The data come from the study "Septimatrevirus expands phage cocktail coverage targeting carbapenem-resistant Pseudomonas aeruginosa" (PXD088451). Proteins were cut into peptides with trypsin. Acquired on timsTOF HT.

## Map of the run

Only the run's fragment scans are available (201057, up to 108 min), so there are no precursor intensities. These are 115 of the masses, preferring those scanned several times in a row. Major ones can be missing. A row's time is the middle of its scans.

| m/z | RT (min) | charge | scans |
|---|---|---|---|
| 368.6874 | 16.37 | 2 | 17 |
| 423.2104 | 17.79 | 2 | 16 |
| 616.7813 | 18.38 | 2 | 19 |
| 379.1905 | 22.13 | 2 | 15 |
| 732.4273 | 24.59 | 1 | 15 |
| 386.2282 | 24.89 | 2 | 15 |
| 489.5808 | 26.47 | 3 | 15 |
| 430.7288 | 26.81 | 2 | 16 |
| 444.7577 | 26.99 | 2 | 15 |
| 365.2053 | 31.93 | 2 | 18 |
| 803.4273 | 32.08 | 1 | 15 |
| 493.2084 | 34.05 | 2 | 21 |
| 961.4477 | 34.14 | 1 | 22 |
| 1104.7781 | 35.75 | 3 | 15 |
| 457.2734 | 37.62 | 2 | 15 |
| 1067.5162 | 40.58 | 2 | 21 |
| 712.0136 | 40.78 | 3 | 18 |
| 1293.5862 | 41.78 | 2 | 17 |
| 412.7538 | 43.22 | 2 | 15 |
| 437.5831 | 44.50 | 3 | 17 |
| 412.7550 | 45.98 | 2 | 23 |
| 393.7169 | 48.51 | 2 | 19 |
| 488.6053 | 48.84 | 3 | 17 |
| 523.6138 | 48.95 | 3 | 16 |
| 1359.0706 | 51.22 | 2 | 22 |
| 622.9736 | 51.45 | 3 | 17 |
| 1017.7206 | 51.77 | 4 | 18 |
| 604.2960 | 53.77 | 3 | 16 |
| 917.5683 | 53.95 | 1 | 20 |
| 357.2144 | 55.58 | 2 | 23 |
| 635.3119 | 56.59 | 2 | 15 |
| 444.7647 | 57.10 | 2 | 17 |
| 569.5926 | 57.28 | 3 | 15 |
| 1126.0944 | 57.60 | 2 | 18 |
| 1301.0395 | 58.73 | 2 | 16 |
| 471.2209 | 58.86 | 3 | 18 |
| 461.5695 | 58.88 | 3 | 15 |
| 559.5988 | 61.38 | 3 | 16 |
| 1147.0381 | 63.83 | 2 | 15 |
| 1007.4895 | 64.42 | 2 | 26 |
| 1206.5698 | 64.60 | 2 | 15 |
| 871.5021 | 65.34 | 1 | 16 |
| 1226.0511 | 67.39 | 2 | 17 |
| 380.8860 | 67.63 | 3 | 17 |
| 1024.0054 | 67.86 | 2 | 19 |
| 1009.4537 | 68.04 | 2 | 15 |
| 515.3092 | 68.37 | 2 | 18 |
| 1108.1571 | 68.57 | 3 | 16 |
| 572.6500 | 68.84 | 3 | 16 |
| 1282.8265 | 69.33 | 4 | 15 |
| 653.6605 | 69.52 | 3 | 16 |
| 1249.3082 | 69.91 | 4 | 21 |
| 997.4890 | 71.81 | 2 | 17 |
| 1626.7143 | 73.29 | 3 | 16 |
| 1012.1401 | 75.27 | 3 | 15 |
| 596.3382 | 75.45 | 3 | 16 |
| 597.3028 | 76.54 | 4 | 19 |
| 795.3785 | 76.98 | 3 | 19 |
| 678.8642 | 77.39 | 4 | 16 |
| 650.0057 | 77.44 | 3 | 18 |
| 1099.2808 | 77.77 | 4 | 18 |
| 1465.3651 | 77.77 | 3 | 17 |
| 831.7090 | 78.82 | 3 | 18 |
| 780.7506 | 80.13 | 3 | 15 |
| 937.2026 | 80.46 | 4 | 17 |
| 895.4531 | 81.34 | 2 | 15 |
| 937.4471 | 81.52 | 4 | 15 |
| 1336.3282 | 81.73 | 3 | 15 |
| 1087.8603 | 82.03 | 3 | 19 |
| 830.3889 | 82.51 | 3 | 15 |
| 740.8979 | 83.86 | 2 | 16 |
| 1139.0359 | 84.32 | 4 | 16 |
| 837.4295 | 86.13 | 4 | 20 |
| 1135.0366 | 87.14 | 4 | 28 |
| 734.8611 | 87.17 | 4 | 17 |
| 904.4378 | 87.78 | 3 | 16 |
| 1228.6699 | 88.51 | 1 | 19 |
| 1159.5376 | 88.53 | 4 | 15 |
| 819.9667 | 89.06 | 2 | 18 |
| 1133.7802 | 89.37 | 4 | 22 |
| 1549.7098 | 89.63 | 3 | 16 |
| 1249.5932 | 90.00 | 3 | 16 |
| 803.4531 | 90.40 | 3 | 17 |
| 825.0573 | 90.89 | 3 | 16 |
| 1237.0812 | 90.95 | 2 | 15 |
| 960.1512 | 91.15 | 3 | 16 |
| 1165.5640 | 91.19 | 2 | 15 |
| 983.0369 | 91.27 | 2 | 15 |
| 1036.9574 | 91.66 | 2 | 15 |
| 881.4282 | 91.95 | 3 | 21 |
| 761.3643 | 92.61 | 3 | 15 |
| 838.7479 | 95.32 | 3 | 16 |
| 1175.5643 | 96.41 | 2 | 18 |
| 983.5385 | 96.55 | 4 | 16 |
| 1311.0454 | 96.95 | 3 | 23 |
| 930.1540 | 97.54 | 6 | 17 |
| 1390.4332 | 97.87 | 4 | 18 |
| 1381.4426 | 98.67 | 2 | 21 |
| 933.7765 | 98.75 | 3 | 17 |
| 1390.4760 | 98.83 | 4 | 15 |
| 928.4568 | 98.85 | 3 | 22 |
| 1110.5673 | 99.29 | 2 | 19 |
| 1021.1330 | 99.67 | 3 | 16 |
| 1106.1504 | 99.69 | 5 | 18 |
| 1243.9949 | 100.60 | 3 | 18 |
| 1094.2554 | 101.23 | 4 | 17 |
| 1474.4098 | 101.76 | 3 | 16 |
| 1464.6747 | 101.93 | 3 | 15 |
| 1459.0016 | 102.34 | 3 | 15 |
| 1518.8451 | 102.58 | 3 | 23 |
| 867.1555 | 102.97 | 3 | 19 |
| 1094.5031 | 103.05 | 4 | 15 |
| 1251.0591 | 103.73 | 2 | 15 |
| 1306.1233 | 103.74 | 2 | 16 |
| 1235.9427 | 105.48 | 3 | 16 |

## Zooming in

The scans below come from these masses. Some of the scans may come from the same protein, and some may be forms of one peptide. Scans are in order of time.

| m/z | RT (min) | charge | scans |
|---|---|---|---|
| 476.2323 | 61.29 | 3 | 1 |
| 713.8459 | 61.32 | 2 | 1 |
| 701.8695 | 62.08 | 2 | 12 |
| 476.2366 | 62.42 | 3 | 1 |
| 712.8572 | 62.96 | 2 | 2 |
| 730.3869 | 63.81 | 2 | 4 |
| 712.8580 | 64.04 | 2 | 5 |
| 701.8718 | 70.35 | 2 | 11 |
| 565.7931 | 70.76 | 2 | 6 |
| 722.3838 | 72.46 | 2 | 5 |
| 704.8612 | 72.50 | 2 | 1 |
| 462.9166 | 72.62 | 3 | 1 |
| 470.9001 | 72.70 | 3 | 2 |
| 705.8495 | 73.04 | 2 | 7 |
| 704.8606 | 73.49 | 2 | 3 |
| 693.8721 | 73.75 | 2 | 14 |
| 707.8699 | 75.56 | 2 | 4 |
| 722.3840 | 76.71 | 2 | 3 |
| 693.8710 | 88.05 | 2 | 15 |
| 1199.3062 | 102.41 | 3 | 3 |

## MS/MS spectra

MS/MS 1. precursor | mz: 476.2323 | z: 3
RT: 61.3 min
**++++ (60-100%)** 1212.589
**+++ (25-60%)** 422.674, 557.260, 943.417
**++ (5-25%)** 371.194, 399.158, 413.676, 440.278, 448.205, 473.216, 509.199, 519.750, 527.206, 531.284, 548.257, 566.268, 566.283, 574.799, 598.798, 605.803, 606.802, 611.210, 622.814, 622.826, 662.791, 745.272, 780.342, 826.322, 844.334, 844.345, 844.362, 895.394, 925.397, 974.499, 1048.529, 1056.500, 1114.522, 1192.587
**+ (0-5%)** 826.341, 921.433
Likeliest peptide: DVVGLVVAM(+15.99)PDGSK and an aluminium ion in place of three protons (+23.958 Da), position not fixed by the fragments
Estimated confidence: 0.90
Other candidates: -
From: Tail fiber protein (A0A6M4B9N9, Pseudomonas phage Epa15)
Matched peaks: 527.21 y(5), 745.27 y(7), 844.35 y(8), 422.67 y(8)++, 943.42 y(9), 1056.50 y(10), 557.26 y(11)++, 1212.59 y(12), 606.80 y(12)++, 371.19 b(4), 509.20 y(5)-H2O, 826.34 y(8)-H2O, 413.68 y(8)-H2O++, 925.40 y(9)-H2O, 519.75 y(10)-H2O++, 548.26 y(11)-H2O++, 574.80 y(12)-CH4SO++

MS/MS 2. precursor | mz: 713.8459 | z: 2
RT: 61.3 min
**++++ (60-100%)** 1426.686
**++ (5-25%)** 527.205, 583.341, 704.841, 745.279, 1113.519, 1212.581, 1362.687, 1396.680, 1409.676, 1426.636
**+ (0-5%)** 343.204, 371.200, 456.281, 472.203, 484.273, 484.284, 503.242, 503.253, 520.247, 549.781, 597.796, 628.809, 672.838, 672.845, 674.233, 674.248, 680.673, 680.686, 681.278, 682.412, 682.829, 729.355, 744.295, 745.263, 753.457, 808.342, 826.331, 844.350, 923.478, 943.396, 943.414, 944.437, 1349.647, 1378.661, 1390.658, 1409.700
Same neutral mass as scan 1, in a different charge state and at about the same time. Shared peaks include scan 1's y(5), y(7), y(8), y(9) and y(12).
Likeliest peptide: DVVGLVVAM(+15.99)PDGSK plus an aluminium ion in place of three protons (+23.958 Da), site not determined
Estimated confidence: 0.90
Other candidates: -
From: Tail fiber protein (A0A6M4B9N9, Pseudomonas phage Epa15)
Matched peaks: 527.21 y(5), 674.23 y(6), 745.28 y(7), 844.35 y(8), 943.41 y(9), 472.20 y(9)++, 1113.52 y(11), 1212.58 y(12), 484.27 b(5), 583.34 b(6), 682.41 b(7), 753.46 b(8), 681.28 y(7)-CH4SO, 826.33 y(8)-H2O, 520.25 y(10)-NH3++, 597.80 y(12)-H2O++, 456.28 a(5), 704.84 parent-H2O++, 1426.69 parent

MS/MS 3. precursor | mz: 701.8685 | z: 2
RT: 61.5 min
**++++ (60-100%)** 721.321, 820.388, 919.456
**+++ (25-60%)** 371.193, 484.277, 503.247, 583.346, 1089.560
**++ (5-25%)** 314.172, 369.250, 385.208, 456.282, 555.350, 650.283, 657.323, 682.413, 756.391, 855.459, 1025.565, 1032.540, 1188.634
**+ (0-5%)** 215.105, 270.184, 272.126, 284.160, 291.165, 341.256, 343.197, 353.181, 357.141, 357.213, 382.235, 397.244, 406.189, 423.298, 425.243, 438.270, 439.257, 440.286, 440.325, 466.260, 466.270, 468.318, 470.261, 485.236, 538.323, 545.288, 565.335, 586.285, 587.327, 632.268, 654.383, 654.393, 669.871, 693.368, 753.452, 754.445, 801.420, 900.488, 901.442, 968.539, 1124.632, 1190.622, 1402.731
Compared with scan 1, this peptide measures about 23.95 Da lighter. Shared peaks include that scan's b(4). Moved by the same mass: scan 1's y(5) to 503.25, y(7) to 721.32, y(8) to 820.39, y(9) to 919.46, y(10) to 1032.54.
Likeliest peptide: DVVGLVVAM(+15.99)PDGSK
Estimated confidence: 0.99
Other candidates: -
From: Tail fiber protein (A0A6M4B9N9, Pseudomonas phage Epa15)
Matched peaks: 291.17 y(3), 406.19 y(4), 503.25 y(5), 650.28 y(6), 721.32 y(7), 820.39 y(8), 919.46 y(9), 1032.54 y(10), 1089.56 y(11), 545.29 y(11)++, 1188.63 y(12), 215.11 b(2), 314.17 b(3), 371.19 b(4), 484.28 b(5), 583.35 b(6), 682.41 b(7), 753.45 b(8), 900.49 b(9), 485.24 y(5)-H2O, 586.29 y(6)-CH4SO, 632.27 y(6)-H2O, 657.32 y(7)-CH4SO, 756.39 y(8)-CH4SO, 855.46 y(9)-CH4SO, 901.44 y(9)-H2O, 968.54 y(10)-CH4SO, 1025.57 y(11)-CH4SO, 1124.63 y(12)-CH4SO, 353.18 b(4)-H2O, 466.27 b(5)-H2O, 565.34 b(6)-H2O, 343.20 a(4), 456.28 a(5), 555.35 a(6), 669.87 parent-CH4SO++, 1402.73 parent, 270.18 int VGL, 357.14 int PDGS, 369.25 int VVGL

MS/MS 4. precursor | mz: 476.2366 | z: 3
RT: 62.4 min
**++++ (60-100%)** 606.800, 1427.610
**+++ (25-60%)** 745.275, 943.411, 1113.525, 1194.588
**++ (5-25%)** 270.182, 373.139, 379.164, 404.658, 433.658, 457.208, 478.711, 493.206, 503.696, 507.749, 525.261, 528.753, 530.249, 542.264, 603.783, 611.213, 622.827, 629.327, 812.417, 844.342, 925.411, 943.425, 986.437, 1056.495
Likeliest peptide: DVVGLVVAM(+15.99)PDGSK and an aluminium ion in place of three protons (+23.958 Da), position not fixed by the fragments
Estimated confidence: 0.40
Other candidates: other 0.60
From: Tail fiber protein (A0A6M4B9N9, Pseudomonas phage Epa15), if the peptide is right
Matched peaks: 745.28 y(7), 373.14 y(7)++, 844.34 y(8), 943.41 y(9), 1056.50 y(10), 528.75 y(10)++, 1113.53 y(11), 606.80 y(12)++, 925.41 y(9)-H2O, 1194.59 y(12)-H2O, 270.18 int VGL

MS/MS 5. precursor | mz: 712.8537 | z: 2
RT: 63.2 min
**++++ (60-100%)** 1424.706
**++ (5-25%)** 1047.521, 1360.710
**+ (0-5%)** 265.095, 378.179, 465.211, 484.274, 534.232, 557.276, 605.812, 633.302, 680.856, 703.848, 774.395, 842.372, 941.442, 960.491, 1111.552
Likeliest peptide: DVVGLVVAM(+15.99)PDGSK + a sodium ion in place of a proton (+21.982 Da) (site open)
Estimated confidence: 0.40
Other candidates: other 0.60
From: Tail fiber protein (A0A6M4B9N9, Pseudomonas phage Epa15), if the peptide is right
Matched peaks: 842.37 y(8), 941.44 y(9), 1111.55 y(11), 605.81 y(12)++, 484.27 b(5), 680.86 parent-CH4SO++, 703.85 parent-H2O++, 1424.71 parent

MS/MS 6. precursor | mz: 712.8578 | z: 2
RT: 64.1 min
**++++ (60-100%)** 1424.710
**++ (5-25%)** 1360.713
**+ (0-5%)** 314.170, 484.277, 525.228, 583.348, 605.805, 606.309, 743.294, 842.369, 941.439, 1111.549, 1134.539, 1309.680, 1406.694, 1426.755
Likeliest peptide: DVVGLVVAM(+15.99)PDGSK plus a sodium ion in place of a proton (+21.982 Da), site not determined
Estimated confidence: 0.40
Other candidates: other 0.60
From: Tail fiber protein (A0A6M4B9N9, Pseudomonas phage Epa15), if the peptide is right
Matched peaks: 525.23 y(5), 743.29 y(7), 842.37 y(8), 941.44 y(9), 1111.55 y(11), 605.81 y(12)++, 1309.68 y(13), 314.17 b(3), 484.28 b(5), 583.35 b(6), 1134.54 b(11), 1424.71 parent, 606.31 y(12)++ iso1

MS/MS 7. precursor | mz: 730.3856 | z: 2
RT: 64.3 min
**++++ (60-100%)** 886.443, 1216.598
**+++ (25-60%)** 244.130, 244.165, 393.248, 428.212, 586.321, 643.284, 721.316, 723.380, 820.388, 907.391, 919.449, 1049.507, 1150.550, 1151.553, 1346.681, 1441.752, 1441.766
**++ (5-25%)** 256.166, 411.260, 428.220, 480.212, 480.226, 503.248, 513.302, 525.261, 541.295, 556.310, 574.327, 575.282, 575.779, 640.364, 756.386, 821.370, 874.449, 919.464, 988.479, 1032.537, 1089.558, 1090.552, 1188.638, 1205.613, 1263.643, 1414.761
Likeliest peptide: (+57.02)-DVVGLVVAM(+15.99)PDGSK
Estimated confidence: 0.30
Other candidates: D(+57.02)VVGLVVAM(+15.99)PDGSK 0.10; other 0.60
The peaks do not settle the modification site.
From: Tail fiber protein (A0A6M4B9N9, Pseudomonas phage Epa15), if the peptide is right
Matched peaks, assuming the first: 503.25 y(5), 721.32 y(7), 820.39 y(8), 919.45 y(9), 1032.54 y(10), 1089.56 y(11), 428.21 b(4), 541.30 b(5), 640.36 b(6), 756.39 y(8)-CH4SO, 244.13 a(2), 513.30 a(5), 256.17 int VVG, 1090.55 y(11) iso1

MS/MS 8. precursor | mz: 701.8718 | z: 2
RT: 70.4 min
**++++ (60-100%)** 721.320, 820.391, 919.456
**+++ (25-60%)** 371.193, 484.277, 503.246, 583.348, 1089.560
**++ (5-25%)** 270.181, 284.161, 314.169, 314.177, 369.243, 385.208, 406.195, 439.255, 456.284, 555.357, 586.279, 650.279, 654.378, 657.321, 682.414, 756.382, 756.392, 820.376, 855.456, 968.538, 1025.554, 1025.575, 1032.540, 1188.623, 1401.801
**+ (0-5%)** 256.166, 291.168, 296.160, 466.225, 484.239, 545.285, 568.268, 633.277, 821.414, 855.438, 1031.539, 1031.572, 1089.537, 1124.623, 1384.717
Same precursor as scan 3, but 9 min later. Shared peaks include scan 3's y(6), y(7), y(8), y(9), y(10), y(11), y(11)++ and y(12).
Likeliest peptide: DVVGLVVAM(+15.99)PDGSK
Estimated confidence: 0.99
Other candidates: -
From: Tail fiber protein (A0A6M4B9N9, Pseudomonas phage Epa15)
Matched peaks: 291.17 y(3), 406.20 y(4), 503.25 y(5), 650.28 y(6), 721.32 y(7), 820.39 y(8), 919.46 y(9), 1032.54 y(10), 1089.56 y(11), 545.29 y(11)++, 1188.62 y(12), 314.17 b(3), 371.19 b(4), 484.28 b(5), 583.35 b(6), 682.41 b(7), 657.32 y(7)-CH4SO, 756.39 y(8)-CH4SO, 855.46 y(9)-CH4SO, 968.54 y(10)-CH4SO, 296.16 b(3)-H2O, 456.28 a(5), 256.17 int VVG, 270.18 int VGL

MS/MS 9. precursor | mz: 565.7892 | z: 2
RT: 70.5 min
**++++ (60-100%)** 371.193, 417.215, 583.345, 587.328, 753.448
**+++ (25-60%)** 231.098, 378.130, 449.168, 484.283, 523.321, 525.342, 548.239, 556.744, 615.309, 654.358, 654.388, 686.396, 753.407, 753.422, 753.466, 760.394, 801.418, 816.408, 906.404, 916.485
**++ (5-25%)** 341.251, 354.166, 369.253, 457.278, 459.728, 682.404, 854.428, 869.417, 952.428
Compared with scan 3, the neutral mass is about 272.16 Da lighter. The peaks in common include scan 3's b(4), b(5), b(6), b(7) and b(8). Shifted by that mass: scan 3's y(6) to 378.13 (y(3) here), y(7) to 449.17 (y(4) here), y(8) to 548.24 (y(5) here), y(10) to 760.39 (y(7) here), y(12) to 916.49 (y(9) here).
Likeliest peptide: DVVGLVVAM(+15.99)PD
Estimated confidence: 0.98
Other candidates: -
From: Tail fiber protein (A0A6M4B9N9, Pseudomonas phage Epa15)
Matched peaks: 231.10 y(2), 378.13 y(3), 449.17 y(4), 548.24 y(5), 760.39 y(7), 916.49 y(9), 371.19 b(4), 484.28 b(5), 583.35 b(6), 682.40 b(7), 753.45 b(8), 417.22 int VVAM(+15.99)

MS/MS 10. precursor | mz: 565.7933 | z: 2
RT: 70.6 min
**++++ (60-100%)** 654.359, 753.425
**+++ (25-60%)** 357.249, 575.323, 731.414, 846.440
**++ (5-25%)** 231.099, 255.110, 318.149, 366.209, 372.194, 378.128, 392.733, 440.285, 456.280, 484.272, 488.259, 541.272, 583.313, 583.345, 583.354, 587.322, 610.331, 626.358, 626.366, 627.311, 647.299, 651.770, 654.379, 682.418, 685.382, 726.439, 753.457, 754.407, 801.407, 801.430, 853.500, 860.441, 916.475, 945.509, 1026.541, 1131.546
Same precursor as scan 9 and at about the same time. The peaks in common include scan 9's b(5), b(6), b(7), b(8), y(2), y(3) and y(9).
Likeliest peptide: DVVGLVVAM(+15.99)PD
Estimated confidence: 0.80
Other candidates: other 0.20
From: Tail fiber protein (A0A6M4B9N9, Pseudomonas phage Epa15), if the peptide is right
Matched peaks: 231.10 y(2), 378.13 y(3), 647.30 y(6), 916.48 y(9), 484.27 b(5), 583.35 b(6), 682.42 b(7), 753.46 b(8), 456.28 a(5)

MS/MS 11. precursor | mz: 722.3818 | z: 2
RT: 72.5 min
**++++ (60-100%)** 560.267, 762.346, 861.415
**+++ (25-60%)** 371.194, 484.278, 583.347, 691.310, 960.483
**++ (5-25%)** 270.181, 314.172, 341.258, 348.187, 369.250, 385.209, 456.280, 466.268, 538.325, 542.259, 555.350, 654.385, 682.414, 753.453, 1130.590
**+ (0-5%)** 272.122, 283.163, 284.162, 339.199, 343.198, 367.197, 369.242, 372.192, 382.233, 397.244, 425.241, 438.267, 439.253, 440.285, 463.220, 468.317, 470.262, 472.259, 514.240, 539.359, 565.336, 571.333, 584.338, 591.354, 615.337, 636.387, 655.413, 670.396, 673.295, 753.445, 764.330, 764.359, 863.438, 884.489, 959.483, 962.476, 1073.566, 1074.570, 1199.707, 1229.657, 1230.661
Compared with scan 8, the neutral mass is about 41.02 Da heavier. Shared peaks include that scan's b(3), b(4), b(5), b(6) and b(7). Moved by the same mass: that scan's y(6) to 691.31, y(7) to 762.35, y(8) to 861.42, y(9) to 960.48, y(10) to 1073.57.
Likeliest peptide: DVVGLVVAMPDGSK(+57.02)
Estimated confidence: 0.65
Other candidates: other 0.35
From: Tail fiber protein (A0A6M4B9N9, Pseudomonas phage Epa15), if the peptide is right
Matched peaks: 348.19 y(3), 463.22 y(4), 560.27 y(5), 691.31 y(6), 762.35 y(7), 861.42 y(8), 960.48 y(9), 1073.57 y(10), 1130.59 y(11), 1229.66 y(12), 615.34 y(12)++, 314.17 b(3), 371.19 b(4), 484.28 b(5), 583.35 b(6), 682.41 b(7), 753.45 b(8), 884.49 b(9), 542.26 y(5)-H2O, 673.30 y(6)-H2O, 466.27 b(5)-H2O, 565.34 b(6)-H2O, 343.20 a(4), 456.28 a(5), 555.35 a(6), 270.18 int VGL, 369.25 int VVGL, 1230.66 y(12) iso1

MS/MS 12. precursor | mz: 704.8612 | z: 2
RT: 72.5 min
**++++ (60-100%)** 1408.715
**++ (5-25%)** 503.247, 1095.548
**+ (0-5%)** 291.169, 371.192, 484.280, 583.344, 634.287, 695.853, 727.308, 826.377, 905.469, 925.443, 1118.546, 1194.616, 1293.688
Likeliest peptide: no peptide assigned

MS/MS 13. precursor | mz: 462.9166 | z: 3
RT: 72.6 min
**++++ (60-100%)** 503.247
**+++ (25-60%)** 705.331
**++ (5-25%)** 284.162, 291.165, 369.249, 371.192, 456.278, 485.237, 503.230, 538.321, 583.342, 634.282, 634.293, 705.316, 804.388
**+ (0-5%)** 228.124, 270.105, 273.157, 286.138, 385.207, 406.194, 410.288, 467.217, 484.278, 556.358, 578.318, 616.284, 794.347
Compared with scan 3, the neutral mass is about 15.99 Da lighter. The peaks in common include scan 3's b(4), b(5), b(6), y(3), y(4) and y(5). Moved by the same mass: scan 3's y(6) to 634.28, y(7) to 705.33, y(8) to 804.39.
Likeliest peptide: DVVGLVVAMPDGSK
Estimated confidence: 0.99
Other candidates: -
From: Tail fiber protein (A0A6M4B9N9, Pseudomonas phage Epa15)
Matched peaks: 291.17 y(3), 406.19 y(4), 503.25 y(5), 634.28 y(6), 705.33 y(7), 804.39 y(8), 371.19 b(4), 484.28 b(5), 583.34 b(6), 273.16 y(3)-H2O, 485.24 y(5)-H2O, 616.28 y(6)-H2O, 578.32 y(12)-NH3++, 456.28 a(5), 369.25 int VVGL

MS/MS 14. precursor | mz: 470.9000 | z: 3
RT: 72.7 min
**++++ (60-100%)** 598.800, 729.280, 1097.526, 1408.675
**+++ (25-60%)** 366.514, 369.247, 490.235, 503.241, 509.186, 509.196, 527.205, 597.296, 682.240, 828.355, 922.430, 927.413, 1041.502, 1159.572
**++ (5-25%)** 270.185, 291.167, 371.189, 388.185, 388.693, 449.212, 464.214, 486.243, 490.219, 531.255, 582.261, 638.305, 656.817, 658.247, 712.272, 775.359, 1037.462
Against scan 1, this peptide measures about 16.00 Da lighter. Recurring here: scan 1's b(4) and y(5). Shifted by that mass, divided by the ion's charge: scan 1's y(7) to 729.28, y(8) to 828.36, y(9) to 927.41, y(12)++ to 598.80.
Likeliest peptide: DVVGLVVAMPDGSK with an aluminium ion in place of three protons (+23.958 Da) (unlocalised)
Estimated confidence: 0.90
Other candidates: -
From: Tail fiber protein (A0A6M4B9N9, Pseudomonas phage Epa15)
Matched peaks: 291.17 y(3), 527.21 y(5), 658.25 y(6), 729.28 y(7), 828.36 y(8), 927.41 y(9), 464.21 y(9)++, 1097.53 y(11), 366.51 y(11)+++, 598.80 y(12)++, 371.19 b(4), 509.20 y(5)-H2O, 369.25 int VVGL

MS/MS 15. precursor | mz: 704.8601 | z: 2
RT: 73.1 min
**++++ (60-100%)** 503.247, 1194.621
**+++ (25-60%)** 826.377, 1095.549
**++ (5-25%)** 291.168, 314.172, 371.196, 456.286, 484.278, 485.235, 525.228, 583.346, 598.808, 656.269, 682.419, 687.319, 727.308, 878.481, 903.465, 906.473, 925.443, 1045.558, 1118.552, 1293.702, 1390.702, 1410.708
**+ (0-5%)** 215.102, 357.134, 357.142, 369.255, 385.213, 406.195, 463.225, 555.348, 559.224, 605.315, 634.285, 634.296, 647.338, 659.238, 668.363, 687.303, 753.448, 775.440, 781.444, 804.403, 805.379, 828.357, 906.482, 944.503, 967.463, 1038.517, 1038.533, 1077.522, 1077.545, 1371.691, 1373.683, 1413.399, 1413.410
Likeliest peptide: no confident match

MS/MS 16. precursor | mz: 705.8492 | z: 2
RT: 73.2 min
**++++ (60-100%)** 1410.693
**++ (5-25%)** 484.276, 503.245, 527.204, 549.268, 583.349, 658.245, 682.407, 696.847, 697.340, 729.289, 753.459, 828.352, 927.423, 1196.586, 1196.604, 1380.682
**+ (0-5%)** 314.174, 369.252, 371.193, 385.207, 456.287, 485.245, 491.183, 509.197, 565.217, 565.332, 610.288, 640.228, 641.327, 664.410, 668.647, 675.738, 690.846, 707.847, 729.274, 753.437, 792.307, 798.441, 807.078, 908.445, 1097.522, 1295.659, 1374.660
The same neutral mass as scan 14, in a different charge state and at about the same time. Shared peaks include that scan's b(4), y(5), y(6), y(7), y(8), y(9) and y(11).
Likeliest peptide: DVVGLVVAMPDGSK, carrying an aluminium ion in place of three protons (+23.958 Da) at an undetermined site
Estimated confidence: 0.90
Other candidates: -
From: Tail fiber protein (A0A6M4B9N9, Pseudomonas phage Epa15)
Matched peaks: 527.20 y(5), 658.25 y(6), 729.29 y(7), 828.35 y(8), 927.42 y(9), 1097.52 y(11), 549.27 y(11)++, 1196.59 y(12), 1295.66 y(13), 314.17 b(3), 371.19 b(4), 484.28 b(5), 583.35 b(6), 682.41 b(7), 753.46 b(8), 509.20 y(5)-H2O, 640.23 y(6)-H2O, 565.33 b(6)-H2O, 664.41 b(7)-H2O, 696.85 parent-H2O++, 697.34 parent-NH3++, 1410.69 parent, 369.25 int VVGL

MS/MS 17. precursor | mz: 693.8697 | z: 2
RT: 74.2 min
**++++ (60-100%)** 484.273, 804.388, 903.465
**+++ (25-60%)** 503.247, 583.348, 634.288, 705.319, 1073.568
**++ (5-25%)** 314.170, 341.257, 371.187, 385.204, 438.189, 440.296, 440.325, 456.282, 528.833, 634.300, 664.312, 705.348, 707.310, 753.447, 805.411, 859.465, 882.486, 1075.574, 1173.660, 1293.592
The same neutral mass as scan 13, in a different charge state, but 2 min later. The peaks in common include scan 13's b(4), b(5), b(6), y(5), y(6), y(7) and y(8).
Likeliest peptide: DVVGLVVAMPDGSK
Estimated confidence: 0.99
Other candidates: -
From: Tail fiber protein (A0A6M4B9N9, Pseudomonas phage Epa15)
Matched peaks: 503.25 y(5), 634.29 y(6), 705.32 y(7), 804.39 y(8), 903.47 y(9), 1073.57 y(11), 314.17 b(3), 371.19 b(4), 484.27 b(5), 583.35 b(6), 753.45 b(8), 456.28 a(5)

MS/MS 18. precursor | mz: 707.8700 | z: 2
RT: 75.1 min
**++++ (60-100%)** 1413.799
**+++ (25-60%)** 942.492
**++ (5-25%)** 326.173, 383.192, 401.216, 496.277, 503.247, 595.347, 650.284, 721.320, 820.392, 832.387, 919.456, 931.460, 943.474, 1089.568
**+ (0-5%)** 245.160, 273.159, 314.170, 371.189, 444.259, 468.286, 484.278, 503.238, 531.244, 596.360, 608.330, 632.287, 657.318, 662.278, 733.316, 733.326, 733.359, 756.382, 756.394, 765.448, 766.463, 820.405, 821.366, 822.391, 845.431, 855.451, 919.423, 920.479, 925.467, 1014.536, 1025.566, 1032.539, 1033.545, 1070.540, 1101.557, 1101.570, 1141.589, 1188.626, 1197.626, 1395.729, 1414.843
Likeliest peptide: DVVGLVVAMPDGSK(+27.99)
Estimated confidence: 0.35
Other candidates: other 0.65
From: Tail fiber protein (A0A6M4B9N9, Pseudomonas phage Epa15), if the peptide is right
Matched peaks: 531.24 y(5), 662.28 y(6), 733.32 y(7), 832.39 y(8), 931.46 y(9), 1101.56 y(11), 314.17 b(3), 371.19 b(4), 484.28 b(5)

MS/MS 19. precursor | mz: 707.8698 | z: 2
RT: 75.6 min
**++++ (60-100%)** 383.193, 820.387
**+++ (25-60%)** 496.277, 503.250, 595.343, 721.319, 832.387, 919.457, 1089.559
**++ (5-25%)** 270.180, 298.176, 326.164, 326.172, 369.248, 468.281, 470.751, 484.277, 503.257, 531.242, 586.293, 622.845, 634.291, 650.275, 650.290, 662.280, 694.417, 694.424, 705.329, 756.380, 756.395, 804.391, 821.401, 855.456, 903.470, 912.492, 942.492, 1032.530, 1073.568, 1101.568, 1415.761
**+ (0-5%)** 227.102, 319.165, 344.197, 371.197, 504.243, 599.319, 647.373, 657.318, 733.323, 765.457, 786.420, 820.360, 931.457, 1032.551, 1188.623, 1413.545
Likeliest peptide: DVVGLVVAMPDGS(+27.99)K
Estimated confidence: 0.30
Other candidates: other 0.70
From: Tail fiber protein (A0A6M4B9N9, Pseudomonas phage Epa15), if the peptide is right
Matched peaks: 319.17 y(3), 531.24 y(5), 662.28 y(6), 733.32 y(7), 832.39 y(8), 931.46 y(9), 1101.57 y(11), 371.20 b(4), 484.28 b(5)

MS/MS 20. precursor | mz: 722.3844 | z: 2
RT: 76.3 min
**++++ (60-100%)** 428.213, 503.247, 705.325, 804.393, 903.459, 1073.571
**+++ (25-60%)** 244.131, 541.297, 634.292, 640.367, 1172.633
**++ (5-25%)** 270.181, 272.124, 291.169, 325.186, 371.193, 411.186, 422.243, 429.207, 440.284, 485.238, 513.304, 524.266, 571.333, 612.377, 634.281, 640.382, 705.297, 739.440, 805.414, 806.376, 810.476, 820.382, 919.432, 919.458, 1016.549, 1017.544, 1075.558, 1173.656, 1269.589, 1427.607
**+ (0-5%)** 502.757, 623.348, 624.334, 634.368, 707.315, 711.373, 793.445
Against scan 13, the neutral mass is about 57.03 Da heavier. The peaks in common include scan 13's y(3), y(5), y(6), y(7) and y(8). Shifted by that mass: scan 13's b(4) to 428.21, b(5) to 541.30, b(6) to 640.37.
Likeliest peptide: (+57.02)-DVVGLVVAMPDGSK
Estimated confidence: 0.60
Other candidates: D(+57.02)VVGLVVAMPDGSK 0.10; other 0.30
The peaks do not settle the modification site.
From: Tail fiber protein (A0A6M4B9N9, Pseudomonas phage Epa15), if the peptide is right
Matched peaks, assuming the first: 291.17 y(3), 503.25 y(5), 634.28 y(6), 705.33 y(7), 804.39 y(8), 903.46 y(9), 1016.55 y(10), 1073.57 y(11), 1172.63 y(12), 272.12 b(2), 371.19 b(3), 428.21 b(4), 541.30 b(5), 640.37 b(6), 739.44 b(7), 810.48 b(8), 485.24 y(5)-H2O, 244.13 a(2), 513.30 a(5), 270.18 int VGL, 1017.54 y(10) iso1

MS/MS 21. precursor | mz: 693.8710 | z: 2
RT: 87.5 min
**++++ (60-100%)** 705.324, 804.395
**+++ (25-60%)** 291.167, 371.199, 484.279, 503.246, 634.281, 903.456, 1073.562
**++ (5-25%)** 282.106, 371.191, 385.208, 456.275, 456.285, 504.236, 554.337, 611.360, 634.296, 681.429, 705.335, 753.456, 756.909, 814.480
The same neutral mass as scan 13, in a different charge state, but 15 min later. The peaks in common include that scan's b(4), b(5), y(3), y(5), y(6), y(7) and y(8).
Likeliest peptide: DVVGLVVAMPDGSK
Estimated confidence: 0.99
Other candidates: -
From: Tail fiber protein (A0A6M4B9N9, Pseudomonas phage Epa15)
Matched peaks: 291.17 y(3), 503.25 y(5), 634.28 y(6), 705.32 y(7), 804.40 y(8), 903.46 y(9), 1073.56 y(11), 371.19 b(4), 484.28 b(5), 753.46 b(8), 456.29 a(5)

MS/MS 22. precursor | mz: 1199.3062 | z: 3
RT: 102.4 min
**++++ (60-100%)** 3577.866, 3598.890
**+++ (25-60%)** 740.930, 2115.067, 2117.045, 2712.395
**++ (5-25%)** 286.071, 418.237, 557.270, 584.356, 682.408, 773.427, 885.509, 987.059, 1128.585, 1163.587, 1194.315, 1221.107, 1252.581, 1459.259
Likeliest peptide: DVVGLVVAMPDGSKITC(+57.02)TNGTPIDGVLINAVASVGR
Estimated confidence: 0.60
Other candidates: other 0.40
From: Tail fiber protein (A0A6M4B9N9, Pseudomonas phage Epa15), if the peptide is right
Matched peaks: 418.24 y(4), 773.43 y(8), 740.93 y(15)++, 2115.07 y(21), 2712.40 y(27), 682.41 b(7), 1163.59 b(23)++, 1221.11 b(24)++

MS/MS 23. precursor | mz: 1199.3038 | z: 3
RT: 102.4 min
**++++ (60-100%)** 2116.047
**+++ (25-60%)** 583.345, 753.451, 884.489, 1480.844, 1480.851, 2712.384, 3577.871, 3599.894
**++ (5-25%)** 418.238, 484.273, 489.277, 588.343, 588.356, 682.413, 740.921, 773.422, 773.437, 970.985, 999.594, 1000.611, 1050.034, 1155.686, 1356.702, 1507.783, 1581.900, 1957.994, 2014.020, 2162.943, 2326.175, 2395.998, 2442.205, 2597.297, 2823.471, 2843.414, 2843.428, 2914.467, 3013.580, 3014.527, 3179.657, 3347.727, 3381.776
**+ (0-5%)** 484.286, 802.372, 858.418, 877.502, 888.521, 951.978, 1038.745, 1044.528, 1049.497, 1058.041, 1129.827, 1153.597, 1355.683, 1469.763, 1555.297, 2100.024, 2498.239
Against scan 13, the neutral mass is about 2209.16 Da heavier. Recurring here: scan 13's b(5) and b(6). Shifted by that mass: scan 13's y(5) to 2712.38 (y(27) here), y(6) to 2843.43 (y(28) here), y(7) to 2914.47 (y(29) here), y(8) to 3013.58 (y(30) here).
Likeliest peptide: DVVGLVVAMPDGSKITC(+57.02)TNGTPIDGVLINAVASVGR
Estimated confidence: 0.99
Other candidates: -
From: Tail fiber protein (A0A6M4B9N9, Pseudomonas phage Epa15)
Matched peaks: 418.24 y(4), 489.28 y(5), 588.34 y(6), 773.42 y(8), 999.59 y(10), 1155.69 y(12), 1480.85 y(15), 740.92 y(15)++, 1581.90 y(16), 2014.02 y(20), 1058.04 y(21)++, 2712.38 y(27), 1356.70 y(27)++, 2843.43 y(28), 2914.47 y(29), 3013.58 y(30), 3381.78 y(34), 484.27 b(5), 583.35 b(6), 682.41 b(7), 753.45 b(8), 884.49 b(9), 1153.60 b(12), 1957.99 b(19), 2116.05 b(21), 2326.18 b(23), 2498.24 b(25), 2597.30 b(26), 1355.68 b(27)++, 2823.47 b(28), 970.99 b(19)-NH3++, 3347.73 b(34)-NH3

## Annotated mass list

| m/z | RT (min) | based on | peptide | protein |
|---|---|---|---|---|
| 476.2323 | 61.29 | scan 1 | DVVGLVVAM(+15.99)PDGSK with an aluminium ion in place of three protons (+23.958 Da) (unlocalised) | Tail fiber protein (A0A6M4B9N9) |
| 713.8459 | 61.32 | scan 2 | DVVGLVVAM(+15.99)PDGSK with an aluminium ion in place of three protons (+23.958 Da); the site is not settled | Tail fiber protein (A0A6M4B9N9) |
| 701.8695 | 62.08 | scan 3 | DVVGLVVAM(+15.99)PDGSK | Tail fiber protein (A0A6M4B9N9) |
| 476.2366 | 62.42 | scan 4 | DVVGLVVAM(+15.99)PDGSK with an aluminium ion in place of three protons (+23.958 Da); the site is not settled (only a guess) | Tail fiber protein (A0A6M4B9N9), if the peptide is right |
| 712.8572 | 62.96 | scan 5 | DVVGLVVAM(+15.99)PDGSK and a sodium ion in place of a proton (+21.982 Da), position not fixed by the fragments (only a guess) | Tail fiber protein (A0A6M4B9N9), if the peptide is right |
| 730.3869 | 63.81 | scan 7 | (+57.02)-DVVGLVVAM(+15.99)PDGSK (only a guess) | Tail fiber protein (A0A6M4B9N9), if the peptide is right |
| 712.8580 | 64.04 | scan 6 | DVVGLVVAM(+15.99)PDGSK plus a sodium ion in place of a proton (+21.982 Da), site not determined (only a guess) | Tail fiber protein (A0A6M4B9N9), if the peptide is right |
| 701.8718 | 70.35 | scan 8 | DVVGLVVAM(+15.99)PDGSK | Tail fiber protein (A0A6M4B9N9) |
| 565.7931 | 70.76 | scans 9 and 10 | DVVGLVVAM(+15.99)PD | Tail fiber protein (A0A6M4B9N9) |
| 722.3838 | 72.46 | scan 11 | DVVGLVVAMPDGSK(+57.02) (uncertain) | Tail fiber protein (A0A6M4B9N9), if the peptide is right |
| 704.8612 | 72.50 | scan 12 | unlabelled | - |
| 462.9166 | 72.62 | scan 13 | DVVGLVVAMPDGSK | Tail fiber protein (A0A6M4B9N9) |
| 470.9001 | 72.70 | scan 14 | DVVGLVVAMPDGSK with an aluminium ion in place of three protons (+23.958 Da) (unlocalised) | Tail fiber protein (A0A6M4B9N9) |
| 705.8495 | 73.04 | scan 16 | DVVGLVVAMPDGSK with an aluminium ion in place of three protons (+23.958 Da); the site is not settled | Tail fiber protein (A0A6M4B9N9) |
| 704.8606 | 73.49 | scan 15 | unlabelled | - |
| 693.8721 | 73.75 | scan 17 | DVVGLVVAMPDGSK | Tail fiber protein (A0A6M4B9N9) |
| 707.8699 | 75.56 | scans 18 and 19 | DVVGLVVAMPDGSK(+27.99) (only a guess) | Tail fiber protein (A0A6M4B9N9), if the peptide is right |
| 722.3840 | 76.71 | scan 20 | (+57.02)-DVVGLVVAMPDGSK (uncertain) | Tail fiber protein (A0A6M4B9N9), if the peptide is right |
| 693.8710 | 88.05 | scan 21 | DVVGLVVAMPDGSK | Tail fiber protein (A0A6M4B9N9) |
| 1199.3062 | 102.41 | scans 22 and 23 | DVVGLVVAMPDGSKITC(+57.02)TNGTPIDGVLINAVASVGR | Tail fiber protein (A0A6M4B9N9) |

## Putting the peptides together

- Scans 1, 2, 3, 8, 9, 13, 14, 16, 17, 21 and 23: 3 peptides of Tail fiber protein (A0A6M4B9N9, Pseudomonas phage Epa15). These scans cover residues 96-131 of its 150 residues. Scans 4, 5, 6, 7, 10, 11, 18, 19, 20 and 22 may belong here too.